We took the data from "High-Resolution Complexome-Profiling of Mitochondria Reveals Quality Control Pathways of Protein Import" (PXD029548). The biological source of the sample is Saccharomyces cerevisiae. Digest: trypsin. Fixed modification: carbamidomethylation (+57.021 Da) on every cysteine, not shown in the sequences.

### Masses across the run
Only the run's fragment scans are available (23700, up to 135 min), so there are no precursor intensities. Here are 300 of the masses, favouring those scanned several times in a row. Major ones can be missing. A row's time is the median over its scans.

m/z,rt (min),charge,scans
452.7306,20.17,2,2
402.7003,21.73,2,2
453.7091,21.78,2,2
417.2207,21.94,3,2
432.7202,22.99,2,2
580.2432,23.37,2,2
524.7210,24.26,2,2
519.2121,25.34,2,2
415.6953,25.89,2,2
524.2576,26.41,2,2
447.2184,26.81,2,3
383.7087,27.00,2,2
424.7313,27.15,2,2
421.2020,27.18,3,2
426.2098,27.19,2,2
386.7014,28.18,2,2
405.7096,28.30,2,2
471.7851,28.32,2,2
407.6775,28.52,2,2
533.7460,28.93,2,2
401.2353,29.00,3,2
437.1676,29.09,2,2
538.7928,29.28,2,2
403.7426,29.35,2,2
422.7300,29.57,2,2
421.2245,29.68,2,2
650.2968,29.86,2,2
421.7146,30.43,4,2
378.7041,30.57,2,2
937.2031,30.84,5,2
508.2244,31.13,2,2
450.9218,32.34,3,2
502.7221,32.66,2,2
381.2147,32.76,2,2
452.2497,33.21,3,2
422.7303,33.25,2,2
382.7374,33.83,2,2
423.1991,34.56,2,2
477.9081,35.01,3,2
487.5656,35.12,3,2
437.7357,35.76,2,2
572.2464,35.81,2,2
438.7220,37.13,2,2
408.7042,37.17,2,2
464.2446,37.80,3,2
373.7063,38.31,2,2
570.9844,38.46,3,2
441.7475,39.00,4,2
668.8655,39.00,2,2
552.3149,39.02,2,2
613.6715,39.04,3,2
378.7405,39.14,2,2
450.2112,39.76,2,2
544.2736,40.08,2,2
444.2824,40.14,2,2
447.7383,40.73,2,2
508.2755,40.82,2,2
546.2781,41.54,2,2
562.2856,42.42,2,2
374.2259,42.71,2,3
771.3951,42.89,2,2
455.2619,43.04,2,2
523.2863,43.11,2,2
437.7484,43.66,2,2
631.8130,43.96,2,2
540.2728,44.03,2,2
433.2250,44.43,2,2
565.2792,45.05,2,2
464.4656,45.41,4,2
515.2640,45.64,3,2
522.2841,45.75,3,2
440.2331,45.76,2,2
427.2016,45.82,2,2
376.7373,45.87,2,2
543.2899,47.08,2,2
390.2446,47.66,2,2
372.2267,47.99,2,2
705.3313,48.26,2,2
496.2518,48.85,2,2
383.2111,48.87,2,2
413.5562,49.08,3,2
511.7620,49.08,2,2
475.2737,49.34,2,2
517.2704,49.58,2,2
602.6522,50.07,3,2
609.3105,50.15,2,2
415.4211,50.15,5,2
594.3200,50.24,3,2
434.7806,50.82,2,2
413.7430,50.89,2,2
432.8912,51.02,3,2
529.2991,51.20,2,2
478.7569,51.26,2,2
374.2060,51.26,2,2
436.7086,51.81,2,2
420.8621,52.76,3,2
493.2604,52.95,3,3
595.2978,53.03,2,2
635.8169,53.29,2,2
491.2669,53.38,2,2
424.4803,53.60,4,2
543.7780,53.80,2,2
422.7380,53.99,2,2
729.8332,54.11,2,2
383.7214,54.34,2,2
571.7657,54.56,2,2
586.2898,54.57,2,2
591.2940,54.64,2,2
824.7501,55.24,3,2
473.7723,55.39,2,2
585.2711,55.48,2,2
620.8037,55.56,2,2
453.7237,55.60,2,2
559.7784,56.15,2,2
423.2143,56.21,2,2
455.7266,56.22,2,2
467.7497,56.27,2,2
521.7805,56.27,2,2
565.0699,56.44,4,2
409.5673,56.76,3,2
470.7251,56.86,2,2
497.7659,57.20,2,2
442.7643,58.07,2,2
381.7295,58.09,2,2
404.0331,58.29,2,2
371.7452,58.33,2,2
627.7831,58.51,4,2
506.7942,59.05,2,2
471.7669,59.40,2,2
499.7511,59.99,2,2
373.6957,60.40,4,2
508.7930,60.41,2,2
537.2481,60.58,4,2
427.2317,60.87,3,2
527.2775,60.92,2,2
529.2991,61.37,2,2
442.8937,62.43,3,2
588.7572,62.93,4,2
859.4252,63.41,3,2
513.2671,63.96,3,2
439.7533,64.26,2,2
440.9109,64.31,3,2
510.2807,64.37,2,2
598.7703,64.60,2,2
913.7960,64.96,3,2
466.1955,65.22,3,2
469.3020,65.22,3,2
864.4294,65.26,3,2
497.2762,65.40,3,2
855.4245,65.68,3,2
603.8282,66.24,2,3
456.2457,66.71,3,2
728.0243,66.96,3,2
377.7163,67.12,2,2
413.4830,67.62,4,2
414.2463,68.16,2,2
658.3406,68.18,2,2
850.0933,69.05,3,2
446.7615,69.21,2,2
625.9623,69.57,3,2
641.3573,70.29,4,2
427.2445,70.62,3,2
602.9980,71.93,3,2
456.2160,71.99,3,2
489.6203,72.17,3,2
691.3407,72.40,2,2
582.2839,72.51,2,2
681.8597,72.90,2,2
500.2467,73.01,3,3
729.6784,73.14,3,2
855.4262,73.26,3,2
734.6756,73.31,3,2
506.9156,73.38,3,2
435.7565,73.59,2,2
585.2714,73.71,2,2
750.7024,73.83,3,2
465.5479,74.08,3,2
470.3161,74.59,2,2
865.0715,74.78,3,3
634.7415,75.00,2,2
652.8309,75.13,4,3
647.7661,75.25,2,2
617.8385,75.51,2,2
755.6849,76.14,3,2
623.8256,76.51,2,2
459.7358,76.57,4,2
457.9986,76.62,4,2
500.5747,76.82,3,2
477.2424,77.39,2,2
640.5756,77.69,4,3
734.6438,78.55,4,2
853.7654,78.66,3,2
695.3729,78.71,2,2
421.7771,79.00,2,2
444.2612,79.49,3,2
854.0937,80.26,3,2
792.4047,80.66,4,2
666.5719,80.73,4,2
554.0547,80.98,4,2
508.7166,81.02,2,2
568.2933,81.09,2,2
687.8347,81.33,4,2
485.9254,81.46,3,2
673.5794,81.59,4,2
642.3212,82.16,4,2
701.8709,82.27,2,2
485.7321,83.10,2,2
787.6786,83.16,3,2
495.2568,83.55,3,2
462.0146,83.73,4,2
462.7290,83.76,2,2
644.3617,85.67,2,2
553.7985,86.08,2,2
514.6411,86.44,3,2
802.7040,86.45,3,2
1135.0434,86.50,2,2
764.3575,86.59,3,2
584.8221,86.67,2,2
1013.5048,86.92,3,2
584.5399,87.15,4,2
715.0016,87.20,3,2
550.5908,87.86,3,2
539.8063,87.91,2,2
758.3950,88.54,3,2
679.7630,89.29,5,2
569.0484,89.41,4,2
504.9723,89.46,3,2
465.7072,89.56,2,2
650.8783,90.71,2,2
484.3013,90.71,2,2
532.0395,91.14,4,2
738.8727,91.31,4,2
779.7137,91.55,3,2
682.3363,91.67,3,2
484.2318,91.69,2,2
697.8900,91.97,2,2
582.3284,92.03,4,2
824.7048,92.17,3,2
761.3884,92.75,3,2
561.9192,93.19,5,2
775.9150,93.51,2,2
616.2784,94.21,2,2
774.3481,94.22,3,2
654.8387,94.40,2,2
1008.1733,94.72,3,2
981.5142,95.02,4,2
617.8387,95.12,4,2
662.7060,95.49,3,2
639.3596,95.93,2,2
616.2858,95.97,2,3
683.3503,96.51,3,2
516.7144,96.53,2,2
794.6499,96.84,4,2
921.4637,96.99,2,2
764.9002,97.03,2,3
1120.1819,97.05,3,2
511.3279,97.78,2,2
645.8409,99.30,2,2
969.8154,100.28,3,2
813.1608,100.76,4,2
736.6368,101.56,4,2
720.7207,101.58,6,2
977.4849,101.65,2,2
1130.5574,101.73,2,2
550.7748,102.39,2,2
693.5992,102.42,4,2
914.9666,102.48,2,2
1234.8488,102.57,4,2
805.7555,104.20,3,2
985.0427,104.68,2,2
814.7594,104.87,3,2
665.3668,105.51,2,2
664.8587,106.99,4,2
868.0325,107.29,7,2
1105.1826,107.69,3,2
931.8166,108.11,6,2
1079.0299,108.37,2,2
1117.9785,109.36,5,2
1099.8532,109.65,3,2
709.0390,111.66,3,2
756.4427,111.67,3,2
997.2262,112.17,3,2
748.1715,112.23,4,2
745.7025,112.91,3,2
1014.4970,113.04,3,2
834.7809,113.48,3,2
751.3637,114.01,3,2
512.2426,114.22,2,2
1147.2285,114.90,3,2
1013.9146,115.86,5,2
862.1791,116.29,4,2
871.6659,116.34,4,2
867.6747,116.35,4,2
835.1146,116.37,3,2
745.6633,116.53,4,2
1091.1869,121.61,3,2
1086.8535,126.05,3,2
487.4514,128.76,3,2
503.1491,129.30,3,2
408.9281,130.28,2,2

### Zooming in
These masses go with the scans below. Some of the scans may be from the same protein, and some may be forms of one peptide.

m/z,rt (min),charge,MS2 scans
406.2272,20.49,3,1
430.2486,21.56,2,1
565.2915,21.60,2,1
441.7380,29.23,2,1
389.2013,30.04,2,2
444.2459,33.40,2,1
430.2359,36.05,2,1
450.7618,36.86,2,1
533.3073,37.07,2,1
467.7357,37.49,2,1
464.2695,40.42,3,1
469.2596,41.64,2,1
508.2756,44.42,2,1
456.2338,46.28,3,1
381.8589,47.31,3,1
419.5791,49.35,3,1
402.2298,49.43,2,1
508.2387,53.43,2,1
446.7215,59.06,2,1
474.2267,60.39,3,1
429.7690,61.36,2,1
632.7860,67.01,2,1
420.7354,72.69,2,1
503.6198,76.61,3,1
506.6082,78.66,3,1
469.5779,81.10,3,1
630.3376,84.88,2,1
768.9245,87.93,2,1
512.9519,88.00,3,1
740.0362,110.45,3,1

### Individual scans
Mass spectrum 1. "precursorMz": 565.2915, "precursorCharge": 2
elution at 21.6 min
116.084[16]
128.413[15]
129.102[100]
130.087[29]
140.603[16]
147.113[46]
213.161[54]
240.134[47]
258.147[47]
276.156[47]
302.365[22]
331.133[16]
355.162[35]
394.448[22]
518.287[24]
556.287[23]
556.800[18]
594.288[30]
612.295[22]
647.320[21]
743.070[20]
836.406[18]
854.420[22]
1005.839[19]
Matched peaks: 147.113 [y1+], 276.156 [y2+], 518.287 [y4+], 647.320 [y5+], 240.134 [b2+], 355.162 [b3+], 612.295 [b5+], 854.420 [b7+], 129.102 [y1-H2O+], 130.087 [y1-NH3+], 258.147 [y2-H2O+], 594.288 [b5-H2O+], 836.406 [b7-H2O+], 556.287 [precursor-H2O++]
Interpretation: (-17.03)-QKDKELEEK
Assignment confidence: secure
Source protein: MICOS complex subunit MIC60 (MIC60, P36112)

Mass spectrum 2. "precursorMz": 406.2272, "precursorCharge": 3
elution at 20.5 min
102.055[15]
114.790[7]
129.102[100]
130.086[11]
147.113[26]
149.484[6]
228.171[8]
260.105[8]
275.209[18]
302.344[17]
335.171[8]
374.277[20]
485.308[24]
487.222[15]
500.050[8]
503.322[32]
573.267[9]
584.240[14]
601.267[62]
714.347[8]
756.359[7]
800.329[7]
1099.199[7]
Matched peaks: 147.113 [y1+], 275.209 [y2+], 374.277 [y3+], 503.322 [y4+], 487.222 [b4+], 601.267 [b5+], 714.347 [b6+], 129.102 [y1-H2O+], 130.086 [y1-NH3+], 485.308 [y4-H2O+], 584.240 [b5-NH3+], 228.171 [internal VK], 102.055 [immonium E]
Interpretation: SNRENIEVKK
Assignment confidence: secure
Source protein: MICOS complex subunit MIC60 (MIC60, P36112)

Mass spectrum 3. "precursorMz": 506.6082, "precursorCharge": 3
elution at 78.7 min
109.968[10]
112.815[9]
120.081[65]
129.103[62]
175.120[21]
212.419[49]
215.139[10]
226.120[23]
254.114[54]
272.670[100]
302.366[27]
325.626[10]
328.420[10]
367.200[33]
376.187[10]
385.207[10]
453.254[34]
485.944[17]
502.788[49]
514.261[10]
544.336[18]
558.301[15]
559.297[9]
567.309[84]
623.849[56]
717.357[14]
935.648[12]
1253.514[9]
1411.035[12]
Matched peaks: -
Interpretation: unknown

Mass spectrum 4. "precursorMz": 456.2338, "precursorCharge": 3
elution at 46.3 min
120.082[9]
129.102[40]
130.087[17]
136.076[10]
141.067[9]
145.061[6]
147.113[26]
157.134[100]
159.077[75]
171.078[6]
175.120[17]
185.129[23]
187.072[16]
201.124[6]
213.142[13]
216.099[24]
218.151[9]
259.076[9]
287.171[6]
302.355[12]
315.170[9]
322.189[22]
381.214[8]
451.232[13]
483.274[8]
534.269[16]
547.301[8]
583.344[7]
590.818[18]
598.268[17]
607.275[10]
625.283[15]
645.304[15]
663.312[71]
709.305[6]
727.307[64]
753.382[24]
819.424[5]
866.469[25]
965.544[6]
Matched peaks: 147.113 [y1+], 218.151 [y2+], 381.214 [y3+], 625.283 [y5+], 753.382 [y6+], 866.469 [y7+], 965.544 [y8+], 483.274 [y8++], 547.301 [y10++], 590.818 [y11++], 187.072 [b2+], 129.102 [y1-H2O+], 130.087 [y1-NH3+], 201.124 [y2-NH3+], 607.275 [y5-H2O+], 159.077 [a2+], 216.099 [internal ASG], 315.170 [internal SGAV], 136.076 [immonium Y]
Interpretation: DASGAVIKEDYAK
Assignment confidence: secure
Source protein: Carboxylic acid transporter protein homolog (JEN1, P36035)

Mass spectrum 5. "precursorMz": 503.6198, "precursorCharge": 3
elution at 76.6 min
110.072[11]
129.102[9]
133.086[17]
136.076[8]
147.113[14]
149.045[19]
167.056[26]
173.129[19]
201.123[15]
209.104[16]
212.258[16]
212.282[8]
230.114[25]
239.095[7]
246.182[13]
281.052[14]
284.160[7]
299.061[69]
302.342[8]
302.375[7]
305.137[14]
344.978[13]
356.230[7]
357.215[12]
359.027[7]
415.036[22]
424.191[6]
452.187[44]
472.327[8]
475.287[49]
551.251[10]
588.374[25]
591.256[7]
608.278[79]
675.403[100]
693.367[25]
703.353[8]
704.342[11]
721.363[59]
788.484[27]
Matched peaks: 147.113 [y1+], 246.182 [y2+], 475.287 [y4+], 588.374 [y5+], 675.403 [y6+], 788.484 [y7+], 209.104 [b2+], 452.187 [b4+], 551.251 [b5+], 608.278 [b6+], 721.363 [b7+], 129.102 [y1-H2O+], 356.230 [y3-H2O+], 357.215 [y3-NH3+], 305.137 [b3-H2O+], 591.256 [b6-NH3+], 703.353 [b7-H2O+], 704.342 [b7-NH3+], 424.191 [a4+], 693.367 [a7+], 173.129 [internal LS-CO], 201.123 [internal LS], 230.114 [internal TQ], 110.072 [immonium H]
Interpretation: HANEVGLLSITQVK
Assignment confidence: secure
Source protein: MICOS complex subunit MIC60 (MIC60, P36112)

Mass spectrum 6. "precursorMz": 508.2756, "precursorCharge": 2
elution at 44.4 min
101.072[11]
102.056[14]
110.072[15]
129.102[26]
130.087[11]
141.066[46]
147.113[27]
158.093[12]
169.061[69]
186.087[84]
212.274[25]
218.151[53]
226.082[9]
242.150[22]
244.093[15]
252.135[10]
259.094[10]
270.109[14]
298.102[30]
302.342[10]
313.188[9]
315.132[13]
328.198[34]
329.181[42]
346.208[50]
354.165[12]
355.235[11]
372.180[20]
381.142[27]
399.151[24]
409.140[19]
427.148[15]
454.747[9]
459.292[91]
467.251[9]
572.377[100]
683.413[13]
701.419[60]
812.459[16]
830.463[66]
Matched peaks: 147.113 [y1+], 218.151 [y2+], 346.208 [y3+], 459.292 [y4+], 572.377 [y5+], 701.419 [y6+], 830.463 [y7+], 186.087 [b2+], 315.132 [b3+], 129.102 [y1-H2O+], 130.087 [y1-NH3+], 328.198 [y3-H2O+], 329.181 [y3-NH3+], 683.413 [y6-H2O+], 812.459 [y7-H2O+], 169.061 [b2-NH3+], 298.102 [b3-NH3+], 427.148 [b4-NH3+], 158.093 [a2+], 226.082 [internal NE-H2O], 242.150 [internal LQ], 244.093 [internal NE], 259.094 [internal EE], 313.188 [internal LQA], 354.165 [internal EEL-H2O], 355.235 [internal LLQ], 372.180 [internal EEL], 101.072 [immonium Q], 102.056 [immonium E]
Interpretation: ANEELLQAK
Assignment confidence: secure
Source protein: MICOS complex subunit MIC60 (MIC60, P36112)

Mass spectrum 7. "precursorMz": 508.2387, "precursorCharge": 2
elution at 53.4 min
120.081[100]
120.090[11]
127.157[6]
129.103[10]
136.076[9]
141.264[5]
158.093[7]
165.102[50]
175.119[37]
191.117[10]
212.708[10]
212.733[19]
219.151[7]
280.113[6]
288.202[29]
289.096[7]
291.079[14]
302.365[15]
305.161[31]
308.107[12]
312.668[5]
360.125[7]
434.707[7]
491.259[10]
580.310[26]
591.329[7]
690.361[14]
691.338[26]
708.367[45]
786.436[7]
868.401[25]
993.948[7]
Matched peaks: 175.119 [y1+], 288.202 [y2+], 580.310 [y4+], 708.367 [y5+], 868.401 [y6+], 434.707 [y6++], 308.107 [b2+], 158.093 [y1-NH3+], 690.361 [y5-H2O+], 691.338 [y5-NH3+], 280.113 [a2+], 289.096 [internal CQ], 120.081 [immonium F], 136.076 [immonium Y]
Interpretation: FCQYEIR
Assignment confidence: secure
Source protein: Phosphatidylethanolamine N-methyltransferase (CHO2, P05374)

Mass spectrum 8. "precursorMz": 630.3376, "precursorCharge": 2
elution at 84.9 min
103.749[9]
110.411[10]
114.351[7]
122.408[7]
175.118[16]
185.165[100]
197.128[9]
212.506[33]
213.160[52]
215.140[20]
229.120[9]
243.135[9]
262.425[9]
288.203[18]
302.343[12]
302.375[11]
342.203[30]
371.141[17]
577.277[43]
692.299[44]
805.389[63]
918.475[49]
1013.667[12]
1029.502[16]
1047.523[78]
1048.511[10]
Matched peaks: 175.118 [y1+], 288.203 [y2+], 577.277 [y4+], 692.299 [y5+], 805.389 [y6+], 918.475 [y7+], 1047.523 [y8+], 213.160 [b2+], 342.203 [b3+], 1029.502 [y8-H2O+], 185.165 [a2+], 215.140 [internal EI-CO], 229.120 [internal VE], 243.135 [internal EI]
Interpretation: LVEILDCEIR
Assignment confidence: secure
Source protein: MICOS complex subunit MIC60 (MIC60, P36112)

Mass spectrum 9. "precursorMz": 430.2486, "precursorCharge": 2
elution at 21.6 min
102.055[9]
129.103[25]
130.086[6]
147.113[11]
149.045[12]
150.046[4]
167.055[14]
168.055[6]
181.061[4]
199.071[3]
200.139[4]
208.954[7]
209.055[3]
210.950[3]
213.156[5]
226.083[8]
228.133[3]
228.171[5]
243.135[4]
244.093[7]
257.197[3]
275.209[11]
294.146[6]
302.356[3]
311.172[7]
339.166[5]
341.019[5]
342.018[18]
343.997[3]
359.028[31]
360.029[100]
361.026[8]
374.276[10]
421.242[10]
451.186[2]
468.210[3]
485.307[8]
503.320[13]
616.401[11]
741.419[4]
Compared with scan 2, this peptide measures about 357.18 Da lighter. Shared peaks include that scan's y1+, y2+, y3+ and y4+. Moved by the same mass: scan 2's b5+ to 244.093 (b2+ here).
Matched peaks: 147.113 [y1+], 275.209 [y2+], 374.276 [y3+], 503.320 [y4+], 616.401 [y5+], 244.093 [b2+], 129.103 [y1-H2O+], 130.086 [y1-NH3+], 257.197 [y2-H2O+], 485.307 [y4-H2O+], 226.083 [b2-H2O+], 339.166 [b3-H2O+], 468.210 [b4-H2O+], 102.055 [a1+], 421.242 [precursor-H2O++]
Interpretation: ENIEVKK
Assignment confidence: secure
Source protein: MICOS complex subunit MIC60 (MIC60, P36112)

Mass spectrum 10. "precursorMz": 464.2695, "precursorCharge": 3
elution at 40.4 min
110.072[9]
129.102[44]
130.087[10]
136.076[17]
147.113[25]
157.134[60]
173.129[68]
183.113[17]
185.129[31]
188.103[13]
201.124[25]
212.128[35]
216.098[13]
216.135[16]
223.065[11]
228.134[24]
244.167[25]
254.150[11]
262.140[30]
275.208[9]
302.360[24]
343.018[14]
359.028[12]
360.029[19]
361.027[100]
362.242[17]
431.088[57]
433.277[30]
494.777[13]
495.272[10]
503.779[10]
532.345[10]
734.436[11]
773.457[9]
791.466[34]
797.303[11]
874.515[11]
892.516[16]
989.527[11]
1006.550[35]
Matched peaks: 147.113 [y1+], 275.208 [y2+], 362.242 [y3+], 433.277 [y4+], 532.345 [y5+], 734.436 [y7+], 791.466 [y8+], 892.516 [y9+], 1006.550 [y10+], 503.779 [y10++], 185.129 [b2+], 129.102 [y1-H2O+], 130.087 [y1-NH3+], 773.457 [y8-H2O+], 874.515 [y9-H2O+], 989.527 [y10-NH3+], 494.777 [y10-H2O++], 495.272 [y10-NH3++], 254.150 [b3-H2O+], 157.134 [a2+], 244.167 [a3+], 173.129 [internal SI-CO], 183.113 [internal SI-H2O], 188.103 [internal NT-CO], 201.124 [internal SI], 216.098 [internal NT], 216.135 [internal SK], 228.134 [internal IN]
Interpretation: LASINTGTTVASKK
Assignment confidence: secure
Source protein: MICOS complex subunit MIC60 (MIC60, P36112)

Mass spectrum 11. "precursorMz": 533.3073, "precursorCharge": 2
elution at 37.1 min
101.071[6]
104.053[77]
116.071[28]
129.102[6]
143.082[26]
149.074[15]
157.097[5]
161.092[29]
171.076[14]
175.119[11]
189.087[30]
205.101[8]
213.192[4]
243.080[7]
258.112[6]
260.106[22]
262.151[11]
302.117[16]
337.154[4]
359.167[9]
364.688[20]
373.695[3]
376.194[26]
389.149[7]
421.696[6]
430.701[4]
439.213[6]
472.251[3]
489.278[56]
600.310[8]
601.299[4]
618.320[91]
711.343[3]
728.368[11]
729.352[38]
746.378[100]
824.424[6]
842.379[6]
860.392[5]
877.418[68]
Matched peaks: 175.119 [y1+], 824.424 [y7+], 101.071 [immonium Q]
Interpretation: KLTSQGIYR
Assignment confidence: probable
Source protein: Phosphatidylethanolamine N-methyltransferase (CHO2, P05374)
Likely also present: STMQELNSR [z=2] - 189.087 [b2+], 262.151 [y2+], 376.194 [y3+], 489.278 [y4+], 618.320 [y5+], 746.378 [y6+], 877.418 [y7+]

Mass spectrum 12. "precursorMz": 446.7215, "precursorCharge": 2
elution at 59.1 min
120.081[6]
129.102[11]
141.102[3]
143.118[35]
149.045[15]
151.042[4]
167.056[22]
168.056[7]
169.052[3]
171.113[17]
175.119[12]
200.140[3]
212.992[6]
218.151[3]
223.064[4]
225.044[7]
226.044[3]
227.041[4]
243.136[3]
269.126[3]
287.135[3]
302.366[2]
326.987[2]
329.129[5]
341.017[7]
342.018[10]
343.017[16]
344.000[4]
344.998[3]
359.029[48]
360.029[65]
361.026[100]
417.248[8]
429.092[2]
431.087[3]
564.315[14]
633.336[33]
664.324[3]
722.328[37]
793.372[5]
Matched peaks: -
Interpretation: unidentified

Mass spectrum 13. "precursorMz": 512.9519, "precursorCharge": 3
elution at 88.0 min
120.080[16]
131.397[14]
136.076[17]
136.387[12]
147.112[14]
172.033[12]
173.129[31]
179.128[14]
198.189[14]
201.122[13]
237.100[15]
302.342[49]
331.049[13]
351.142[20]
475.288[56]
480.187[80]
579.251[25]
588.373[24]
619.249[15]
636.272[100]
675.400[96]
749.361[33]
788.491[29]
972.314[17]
Relative to scan 5, this peptide measures about 28.00 Da heavier. Recurring here: that scan's y1+, y4+, y5+, y6+ and y7+. Shifted by that mass: that scan's b2+ to 237.100, b4+ to 480.187, b5+ to 579.251, b6+ to 636.272, b7+ to 749.361.
Matched peaks: 147.112 [y1+], 475.288 [y4+], 588.373 [y5+], 675.400 [y6+], 788.491 [y7+], 237.100 [b2+], 351.142 [b3+], 480.187 [b4+], 579.251 [b5+], 636.272 [b6+], 749.361 [b7+], 619.249 [b6-NH3+], 173.129 [internal LS-CO], 201.122 [internal LS]
Interpretation: (+27.99)-HANEVGLLSITQVK
Assignment confidence: probable
Source protein: MICOS complex subunit MIC60 (MIC60, P36112)

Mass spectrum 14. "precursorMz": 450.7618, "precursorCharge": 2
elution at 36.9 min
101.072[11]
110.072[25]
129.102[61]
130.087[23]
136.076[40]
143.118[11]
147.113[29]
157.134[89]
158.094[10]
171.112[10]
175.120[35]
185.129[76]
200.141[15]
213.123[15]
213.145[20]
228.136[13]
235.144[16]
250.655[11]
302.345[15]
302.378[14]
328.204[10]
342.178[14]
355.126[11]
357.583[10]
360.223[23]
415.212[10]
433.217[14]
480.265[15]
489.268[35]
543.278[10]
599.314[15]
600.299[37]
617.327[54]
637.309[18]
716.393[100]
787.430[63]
Matched peaks: 147.113 [y1+], 360.223 [y3+], 489.268 [y4+], 617.327 [y5+], 716.393 [y6+], 787.430 [y7+], 185.129 [b2+], 129.102 [y1-H2O+], 130.087 [y1-NH3+], 599.314 [y5-H2O+], 600.299 [y5-NH3+], 157.134 [a2+], 143.118 [internal AV-CO], 171.112 [internal AV], 200.141 [internal VQ-CO], 228.136 [internal VQ], 101.072 [immonium Q]
Interpretation: LAVQENVK
Assignment confidence: secure
Source protein: Factor arrest protein 8 (FAR8, Q05040)

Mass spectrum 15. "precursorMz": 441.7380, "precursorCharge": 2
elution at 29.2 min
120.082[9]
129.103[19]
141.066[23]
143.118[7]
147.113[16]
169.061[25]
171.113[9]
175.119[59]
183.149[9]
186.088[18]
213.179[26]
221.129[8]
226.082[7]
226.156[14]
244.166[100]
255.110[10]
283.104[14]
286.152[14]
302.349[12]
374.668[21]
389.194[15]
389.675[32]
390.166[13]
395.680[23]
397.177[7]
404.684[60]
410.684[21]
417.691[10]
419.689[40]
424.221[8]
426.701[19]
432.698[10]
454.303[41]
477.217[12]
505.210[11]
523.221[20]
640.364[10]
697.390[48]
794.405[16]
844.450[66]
Matched peaks: 147.113 [y1+], 244.166 [y2+], 454.303 [y4+], 640.364 [y6+], 697.390 [y7+], 186.088 [b2+], 129.103 [y1-H2O+], 226.156 [y2-H2O+], 794.405 [y8-NH3+], 169.061 [b2-NH3+], 226.082 [b3-NH3+], 283.104 [b4-NH3+]
Interpretation: ANGGEPLPK
Assignment confidence: secure
Source protein: Carboxylic acid transporter protein homolog (JEN1, P36035)

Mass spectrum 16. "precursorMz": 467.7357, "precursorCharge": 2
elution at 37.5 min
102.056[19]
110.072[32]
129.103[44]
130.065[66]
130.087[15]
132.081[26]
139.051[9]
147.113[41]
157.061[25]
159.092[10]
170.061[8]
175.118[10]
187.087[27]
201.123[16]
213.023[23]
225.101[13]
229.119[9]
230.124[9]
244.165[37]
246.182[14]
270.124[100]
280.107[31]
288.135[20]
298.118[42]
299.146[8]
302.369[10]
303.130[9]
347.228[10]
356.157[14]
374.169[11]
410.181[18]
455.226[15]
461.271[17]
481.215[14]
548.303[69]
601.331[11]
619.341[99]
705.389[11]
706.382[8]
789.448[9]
Matched peaks: 147.113 [y1+], 246.182 [y2+], 347.228 [y3+], 461.271 [y4+], 548.303 [y5+], 619.341 [y6+], 129.103 [y1-H2O+], 130.087 [y1-NH3+], 601.331 [y6-H2O+], 298.118 [b2-H2O+], 102.056 [a1+], 288.135 [a2+], 303.130 [internal SNT], 374.169 [internal ASNT], 159.092 [immonium W]
Interpretation: EWASNTVK
Assignment confidence: secure
Source protein: ER membrane protein complex subunit 5 (EMC5, P40540)

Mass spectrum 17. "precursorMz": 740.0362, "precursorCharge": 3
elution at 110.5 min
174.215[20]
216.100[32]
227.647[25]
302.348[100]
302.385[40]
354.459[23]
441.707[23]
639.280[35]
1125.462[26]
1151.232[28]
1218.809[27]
Matched peaks: 639.280 [y6+], 1125.462 [y10+], 216.100 [b2+]
Interpretation: TNPPSLLSVALDELESTCSGK
Assignment confidence: uncertain
Source protein: MICOS complex subunit MIC60 (MIC60, P36112), if the peptide is right

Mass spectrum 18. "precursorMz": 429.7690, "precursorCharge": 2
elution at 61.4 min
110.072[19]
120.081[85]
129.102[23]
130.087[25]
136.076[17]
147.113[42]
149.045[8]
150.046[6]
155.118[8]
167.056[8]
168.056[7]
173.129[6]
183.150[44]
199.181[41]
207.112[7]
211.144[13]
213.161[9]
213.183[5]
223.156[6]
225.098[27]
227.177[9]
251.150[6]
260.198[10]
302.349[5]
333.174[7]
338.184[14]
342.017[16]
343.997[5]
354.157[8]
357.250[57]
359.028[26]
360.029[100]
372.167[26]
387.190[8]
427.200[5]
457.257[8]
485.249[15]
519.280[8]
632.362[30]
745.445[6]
Matched peaks: 147.113 [y1+], 519.280 [y5+], 632.362 [y6+], 745.445 [y7+], 227.177 [b2+], 129.102 [y1-H2O+], 130.087 [y1-NH3+], 199.181 [a2+], 387.190 [internal LSDA]
Interpretation: LILSDAVK
Assignment confidence: favoured
Source protein: Carboxylic acid transporter protein homolog (JEN1, P36035), if the peptide is right

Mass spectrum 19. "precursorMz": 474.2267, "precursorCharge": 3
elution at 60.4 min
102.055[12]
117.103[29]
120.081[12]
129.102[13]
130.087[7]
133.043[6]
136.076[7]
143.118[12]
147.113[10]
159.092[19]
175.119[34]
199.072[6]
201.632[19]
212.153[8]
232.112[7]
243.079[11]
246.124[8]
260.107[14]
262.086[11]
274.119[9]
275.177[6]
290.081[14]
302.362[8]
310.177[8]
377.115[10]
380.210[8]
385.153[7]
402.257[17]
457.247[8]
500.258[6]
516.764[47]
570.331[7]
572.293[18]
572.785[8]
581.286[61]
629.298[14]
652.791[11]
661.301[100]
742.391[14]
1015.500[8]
Matched peaks: 175.119 [y1+], 402.257 [y3+], 201.632 [y3++], 380.210 [y6++], 516.764 [y8++], 581.286 [y9++], 661.301 [y10++], 260.107 [b2+], 500.258 [y4-NH3+], 629.298 [y5-NH3+], 742.391 [y6-NH3+], 1015.500 [y8-NH3+], 652.791 [y10-NH3++], 232.112 [a2+], 246.124 [internal SW-CO], 262.086 [internal CE-CO], 274.119 [internal SW], 290.081 [internal CE], 377.115 [internal CES], 102.055 [immonium E], 133.043 [immonium C(cam)], 159.092 [immonium W]
Interpretation: VCESWIEDARR
Assignment confidence: secure
Source protein: MICOS complex subunit MIC60 (MIC60, P36112)

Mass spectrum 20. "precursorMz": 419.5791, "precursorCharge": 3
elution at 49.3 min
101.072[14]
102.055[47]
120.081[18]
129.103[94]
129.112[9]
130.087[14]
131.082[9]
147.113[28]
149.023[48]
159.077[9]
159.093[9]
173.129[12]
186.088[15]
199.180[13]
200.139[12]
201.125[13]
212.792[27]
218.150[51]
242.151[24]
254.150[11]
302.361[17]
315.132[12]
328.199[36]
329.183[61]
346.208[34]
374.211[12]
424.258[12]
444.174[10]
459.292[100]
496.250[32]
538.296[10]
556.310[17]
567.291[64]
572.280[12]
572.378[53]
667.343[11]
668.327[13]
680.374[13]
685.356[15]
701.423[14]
Against scan 6, the neutral mass is about 241.18 Da heavier. Shared peaks include that scan's y1+, y2+, y3+, y4+, y5+ and y6+. Shifted by that mass: scan 6's b3+ to 556.310 (b5+ here).
Matched peaks: 147.113 [y1+], 218.150 [y2+], 346.208 [y3+], 459.292 [y4+], 572.378 [y5+], 701.423 [y6+], 556.310 [b5+], 685.356 [b6+], 129.103 [y1-H2O+], 130.087 [y1-NH3+], 200.139 [y2-H2O+], 201.125 [y2-NH3+], 328.199 [y3-H2O+], 329.183 [y3-NH3+], 538.296 [b5-H2O+], 667.343 [b6-H2O+], 668.327 [b6-NH3+], 186.088 [internal AN], 242.151 [internal LQ], 315.132 [internal ANE], 444.174 [internal ANEE], 101.072 [immonium Q], 102.055 [immonium E]
Interpretation: LKANEELLQAK
Assignment confidence: secure
Source protein: MICOS complex subunit MIC60 (MIC60, P36112)

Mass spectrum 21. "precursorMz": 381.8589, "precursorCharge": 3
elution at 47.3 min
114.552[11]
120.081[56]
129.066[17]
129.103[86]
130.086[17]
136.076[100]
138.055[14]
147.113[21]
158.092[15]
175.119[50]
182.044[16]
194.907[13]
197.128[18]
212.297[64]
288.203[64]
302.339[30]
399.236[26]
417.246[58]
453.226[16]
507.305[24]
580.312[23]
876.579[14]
Compared with scan 7, the neutral mass is about 128.09 Da heavier. Shared peaks include scan 7's y1+, y2+ and y4+.
Matched peaks: 175.119 [y1+], 288.203 [y2+], 417.246 [y3+], 580.312 [y4+], 158.092 [y1-NH3+], 399.236 [y3-H2O+], 120.081 [immonium F], 136.076 [immonium Y]
Interpretation: KFCQYEIR
Assignment confidence: secure
Source protein: Phosphatidylethanolamine N-methyltransferase (CHO2, P05374)

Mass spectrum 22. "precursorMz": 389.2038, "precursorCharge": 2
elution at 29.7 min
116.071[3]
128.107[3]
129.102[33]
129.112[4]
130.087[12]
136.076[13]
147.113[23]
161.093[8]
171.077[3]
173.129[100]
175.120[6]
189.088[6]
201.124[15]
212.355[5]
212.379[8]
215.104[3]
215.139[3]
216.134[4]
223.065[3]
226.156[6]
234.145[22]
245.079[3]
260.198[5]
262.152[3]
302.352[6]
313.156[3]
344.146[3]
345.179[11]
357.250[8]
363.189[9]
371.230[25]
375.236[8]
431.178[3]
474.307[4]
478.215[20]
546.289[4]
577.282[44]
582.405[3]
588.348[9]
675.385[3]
Matched peaks: 147.113 [y1+], 234.145 [y2+], 363.189 [y3+], 478.215 [y4+], 577.282 [y5+], 201.124 [b2+], 129.102 [y1-H2O+], 130.087 [y1-NH3+], 216.134 [y2-H2O+], 345.179 [y3-H2O+], 173.129 [a2+], 215.104 [internal VD], 245.079 [internal DE], 344.146 [internal VDE], 431.178 [internal VDES]
Interpretation: SLVDESK
Assignment confidence: secure
Source protein: Phosphatidylethanolamine N-methyltransferase (CHO2, P05374)

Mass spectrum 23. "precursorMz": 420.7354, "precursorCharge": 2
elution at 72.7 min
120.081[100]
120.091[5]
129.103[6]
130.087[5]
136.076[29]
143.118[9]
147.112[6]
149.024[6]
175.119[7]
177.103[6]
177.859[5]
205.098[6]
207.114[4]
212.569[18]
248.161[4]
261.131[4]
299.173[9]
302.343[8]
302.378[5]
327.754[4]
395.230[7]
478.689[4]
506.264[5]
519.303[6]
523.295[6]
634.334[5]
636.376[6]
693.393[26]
Matched peaks: 147.112 [y1+], 248.161 [y2+], 395.230 [y3+], 523.295 [y4+], 636.376 [y5+], 693.393 [y6+], 205.098 [b2+], 129.103 [y1-H2O+], 130.087 [y1-NH3+], 506.264 [y4-NH3+], 177.103 [a2+], 299.173 [internal GLQ], 120.081 [immonium F]
Interpretation: FGLQFTK
Assignment confidence: secure
Source protein: Phosphatidylethanolamine N-methyltransferase (CHO2, P05374)

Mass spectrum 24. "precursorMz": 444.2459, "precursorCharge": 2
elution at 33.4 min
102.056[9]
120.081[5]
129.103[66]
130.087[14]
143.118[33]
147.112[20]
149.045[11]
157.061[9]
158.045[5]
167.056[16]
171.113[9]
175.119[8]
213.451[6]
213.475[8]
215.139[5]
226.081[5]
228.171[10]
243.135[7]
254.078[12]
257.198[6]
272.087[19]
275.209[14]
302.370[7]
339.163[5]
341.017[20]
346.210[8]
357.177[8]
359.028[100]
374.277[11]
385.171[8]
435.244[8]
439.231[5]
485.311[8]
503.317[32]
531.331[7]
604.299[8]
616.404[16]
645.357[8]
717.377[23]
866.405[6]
Compared with scan 9, the neutral mass is about 27.99 Da heavier. Shared peaks include that scan's y1+, y2+, y3+, y4+ and y5+. Shifted by that mass: scan 9's b2+ to 272.087.
Matched peaks: 147.112 [y1+], 275.209 [y2+], 374.277 [y3+], 503.317 [y4+], 616.404 [y5+], 158.045 [b1+], 272.087 [b2+], 385.171 [b3+], 129.103 [y1-H2O+], 130.087 [y1-NH3+], 257.198 [y2-H2O+], 485.311 [y4-H2O+], 254.078 [b2-H2O+], 357.177 [a3+], 435.244 [precursor-H2O++], 102.056 [immonium E]
Interpretation: (+27.99)-ENIEVKK
Assignment confidence: probable
Source protein: MICOS complex subunit MIC60 (MIC60, P36112)

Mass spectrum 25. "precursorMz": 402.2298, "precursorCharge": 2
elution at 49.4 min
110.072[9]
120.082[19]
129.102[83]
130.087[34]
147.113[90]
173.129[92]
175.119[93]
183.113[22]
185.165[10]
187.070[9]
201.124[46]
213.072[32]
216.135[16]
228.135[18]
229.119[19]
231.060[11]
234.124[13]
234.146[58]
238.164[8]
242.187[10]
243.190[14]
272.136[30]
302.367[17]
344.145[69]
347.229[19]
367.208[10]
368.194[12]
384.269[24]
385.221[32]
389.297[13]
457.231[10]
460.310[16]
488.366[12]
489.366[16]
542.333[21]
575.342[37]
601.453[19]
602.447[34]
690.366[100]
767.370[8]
Matched peaks: 147.113 [y1+], 234.146 [y2+], 347.229 [y3+], 460.310 [y4+], 575.342 [y5+], 690.366 [y6+], 229.119 [b2+], 344.145 [b3+], 457.231 [b4+], 129.102 [y1-H2O+], 130.087 [y1-NH3+], 216.135 [y2-H2O+], 201.124 [a2+], 231.060 [internal DD]
Interpretation: IDDLISK
Assignment confidence: probable
Source protein: Phosphatidylethanolamine N-methyltransferase (CHO2, P05374) (or a close relative)

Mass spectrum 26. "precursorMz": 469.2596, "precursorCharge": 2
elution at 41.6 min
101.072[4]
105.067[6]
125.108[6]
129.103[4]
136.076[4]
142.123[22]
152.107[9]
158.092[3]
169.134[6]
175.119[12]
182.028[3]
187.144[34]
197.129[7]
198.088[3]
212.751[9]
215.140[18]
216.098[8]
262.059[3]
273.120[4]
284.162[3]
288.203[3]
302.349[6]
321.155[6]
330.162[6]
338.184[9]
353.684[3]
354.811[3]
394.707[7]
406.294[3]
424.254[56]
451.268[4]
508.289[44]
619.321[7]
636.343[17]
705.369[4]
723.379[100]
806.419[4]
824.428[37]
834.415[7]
Matched peaks: 175.119 [y1+], 338.184 [y2+], 451.268 [y3+], 508.289 [y4+], 636.343 [y5+], 723.379 [y6+], 824.428 [y7+], 215.140 [b2+], 158.092 [y1-NH3+], 321.155 [y2-NH3+], 619.321 [y5-NH3+], 705.369 [y6-H2O+], 353.684 [y6-NH3++], 806.419 [y7-H2O+], 197.129 [b2-H2O+], 284.162 [b3-H2O+], 187.144 [a2+], 198.088 [internal SQ-H2O], 216.098 [internal SQ], 273.120 [internal SQG], 101.072 [immonium Q], 136.076 [immonium Y]
Interpretation: LTSQGIYR
Assignment confidence: secure
Source protein: Phosphatidylethanolamine N-methyltransferase (CHO2, P05374)

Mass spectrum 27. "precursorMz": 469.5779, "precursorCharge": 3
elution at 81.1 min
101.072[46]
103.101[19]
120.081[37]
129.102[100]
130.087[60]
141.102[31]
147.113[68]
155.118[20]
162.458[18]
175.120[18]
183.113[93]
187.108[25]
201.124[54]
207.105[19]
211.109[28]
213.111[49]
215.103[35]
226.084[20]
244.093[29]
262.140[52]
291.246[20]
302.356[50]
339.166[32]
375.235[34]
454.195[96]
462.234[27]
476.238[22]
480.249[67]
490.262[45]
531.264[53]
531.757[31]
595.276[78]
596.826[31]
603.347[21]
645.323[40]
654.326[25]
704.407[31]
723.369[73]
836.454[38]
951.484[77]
Matched peaks: -
Interpretation: no reliable match

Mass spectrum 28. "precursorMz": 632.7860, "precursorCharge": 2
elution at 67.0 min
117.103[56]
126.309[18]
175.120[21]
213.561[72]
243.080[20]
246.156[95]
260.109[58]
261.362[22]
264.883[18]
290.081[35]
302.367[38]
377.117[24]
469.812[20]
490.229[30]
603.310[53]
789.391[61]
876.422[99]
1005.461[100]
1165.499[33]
Against scan 19, the neutral mass is about 156.10 Da lighter. Shared peaks include that scan's b2+ and y1+. Shifted by that mass: scan 19's y3+ to 246.156 (y2+ here).
Matched peaks: 175.120 [y1+], 246.156 [y2+], 490.229 [y4+], 603.310 [y5+], 789.391 [y6+], 876.422 [y7+], 1005.461 [y8+], 1165.499 [y9+], 260.109 [b2+], 290.081 [internal CE]
Interpretation: VCESWIEDAR
Assignment confidence: secure
Source protein: MICOS complex subunit MIC60 (MIC60, P36112)

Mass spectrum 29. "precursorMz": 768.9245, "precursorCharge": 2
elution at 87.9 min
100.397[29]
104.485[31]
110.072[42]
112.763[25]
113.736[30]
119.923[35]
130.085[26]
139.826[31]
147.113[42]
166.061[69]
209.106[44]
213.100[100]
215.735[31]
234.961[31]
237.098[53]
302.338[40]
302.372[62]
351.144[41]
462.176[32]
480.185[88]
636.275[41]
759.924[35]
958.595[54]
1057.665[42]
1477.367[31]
Same neutral mass as scan 13, in a different charge state and at about the same time. The peaks in common include scan 13's b2+, b3+, b4+, b6+ and y1+.
Matched peaks: 147.113 [y1+], 958.595 [y9+], 1057.665 [y10+], 166.061 [b1+], 237.098 [b2+], 351.144 [b3+], 480.185 [b4+], 636.275 [b6+], 130.085 [y1-NH3+], 462.176 [b4-H2O+], 209.106 [a2+], 759.924 [precursor-H2O++], 110.072 [immonium H]
Interpretation: (+27.99)-HANEVGLLSITQVK
Assignment confidence: probable
Source protein: MICOS complex subunit MIC60 (MIC60, P36112)

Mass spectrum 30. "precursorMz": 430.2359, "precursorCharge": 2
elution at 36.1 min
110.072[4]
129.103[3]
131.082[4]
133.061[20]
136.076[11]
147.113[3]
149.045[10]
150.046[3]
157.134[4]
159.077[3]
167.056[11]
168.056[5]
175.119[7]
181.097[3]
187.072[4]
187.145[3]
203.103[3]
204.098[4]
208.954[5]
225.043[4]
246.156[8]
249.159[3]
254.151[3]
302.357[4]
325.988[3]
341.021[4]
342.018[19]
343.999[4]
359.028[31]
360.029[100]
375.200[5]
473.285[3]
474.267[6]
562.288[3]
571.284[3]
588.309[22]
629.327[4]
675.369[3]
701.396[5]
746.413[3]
Matched peaks: 175.119 [y1+], 246.156 [y2+], 375.200 [y3+], 474.267 [y4+], 588.309 [y5+], 701.396 [y6+], 159.077 [b2+], 571.284 [y5-NH3+], 254.151 [b3-H2O+], 131.082 [a2+]
Interpretation: GTINVEAR
Assignment confidence: secure
Source protein: Phosphatidylethanolamine N-methyltransferase (CHO2, P05374)

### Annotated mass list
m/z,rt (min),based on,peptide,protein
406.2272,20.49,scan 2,SNRENIEVKK,MIC60
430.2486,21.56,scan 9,ENIEVKK,MIC60
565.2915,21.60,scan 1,(-17.03)-QKDKELEEK,MIC60
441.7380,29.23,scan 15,ANGGEPLPK,JEN1
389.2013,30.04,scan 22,SLVDESK,CHO2
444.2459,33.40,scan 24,(+27.99)-ENIEVKK,MIC60
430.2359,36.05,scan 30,GTINVEAR,CHO2
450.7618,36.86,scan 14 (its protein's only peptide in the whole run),LAVQENVK,FAR8 (rests on one peptide)
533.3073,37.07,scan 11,KLTSQGIYR,CHO2
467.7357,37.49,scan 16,EWASNTVK,EMC5
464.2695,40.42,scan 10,LASINTGTTVASKK,MIC60
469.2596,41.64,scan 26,LTSQGIYR,CHO2
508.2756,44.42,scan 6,ANEELLQAK,MIC60
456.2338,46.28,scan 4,DASGAVIKEDYAK,JEN1
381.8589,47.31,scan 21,KFCQYEIR,CHO2
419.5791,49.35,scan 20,LKANEELLQAK,MIC60
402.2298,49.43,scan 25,IDDLISK,CHO2 (or a close relative)
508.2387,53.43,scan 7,FCQYEIR,CHO2
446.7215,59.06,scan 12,not assigned,-
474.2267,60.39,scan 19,VCESWIEDARR,MIC60
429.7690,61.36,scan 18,LILSDAVK (uncertain),"JEN1, if the peptide is right"
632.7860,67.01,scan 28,VCESWIEDAR,MIC60
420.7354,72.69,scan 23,FGLQFTK,CHO2
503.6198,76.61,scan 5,HANEVGLLSITQVK,MIC60
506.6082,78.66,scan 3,not assigned,-
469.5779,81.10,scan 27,not assigned,-
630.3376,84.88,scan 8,LVEILDCEIR,MIC60
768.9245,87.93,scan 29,(+27.99)-HANEVGLLSITQVK,MIC60
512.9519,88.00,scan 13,(+27.99)-HANEVGLLSITQVK,MIC60
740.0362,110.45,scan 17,TNPPSLLSVALDELESTCSGK (uncertain),"MIC60, if the peptide is right"

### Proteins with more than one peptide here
- Scans 1, 2, 5, 6, 8, 9, 10, 13, 19, 20, 24, 28 and 29: 10 peptides of MICOS complex subunit MIC60 (MIC60, P36112). These scans cover residues 17-30, 119-128, 245-278, 512-522 and 529-538 of its 540 residues. Scan 17 may belong here too.
- Scans 4 and 15: 2 peptides of Carboxylic acid transporter protein homolog (JEN1, P36035). These scans cover residues 339-347 and 523-535 of its 616 residues. Scan 18 may belong here too.
- Scans 7, 11, 21, 22, 23, 25, 26 and 30: 8 peptides of Phosphatidylethanolamine N-methyltransferase (CHO2, P05374). These scans cover residues 20-27, 79-85, 156-163, 333-339, 513-521 and 611-617 of its 869 residues. 1 of the peptides could also come from a close relative.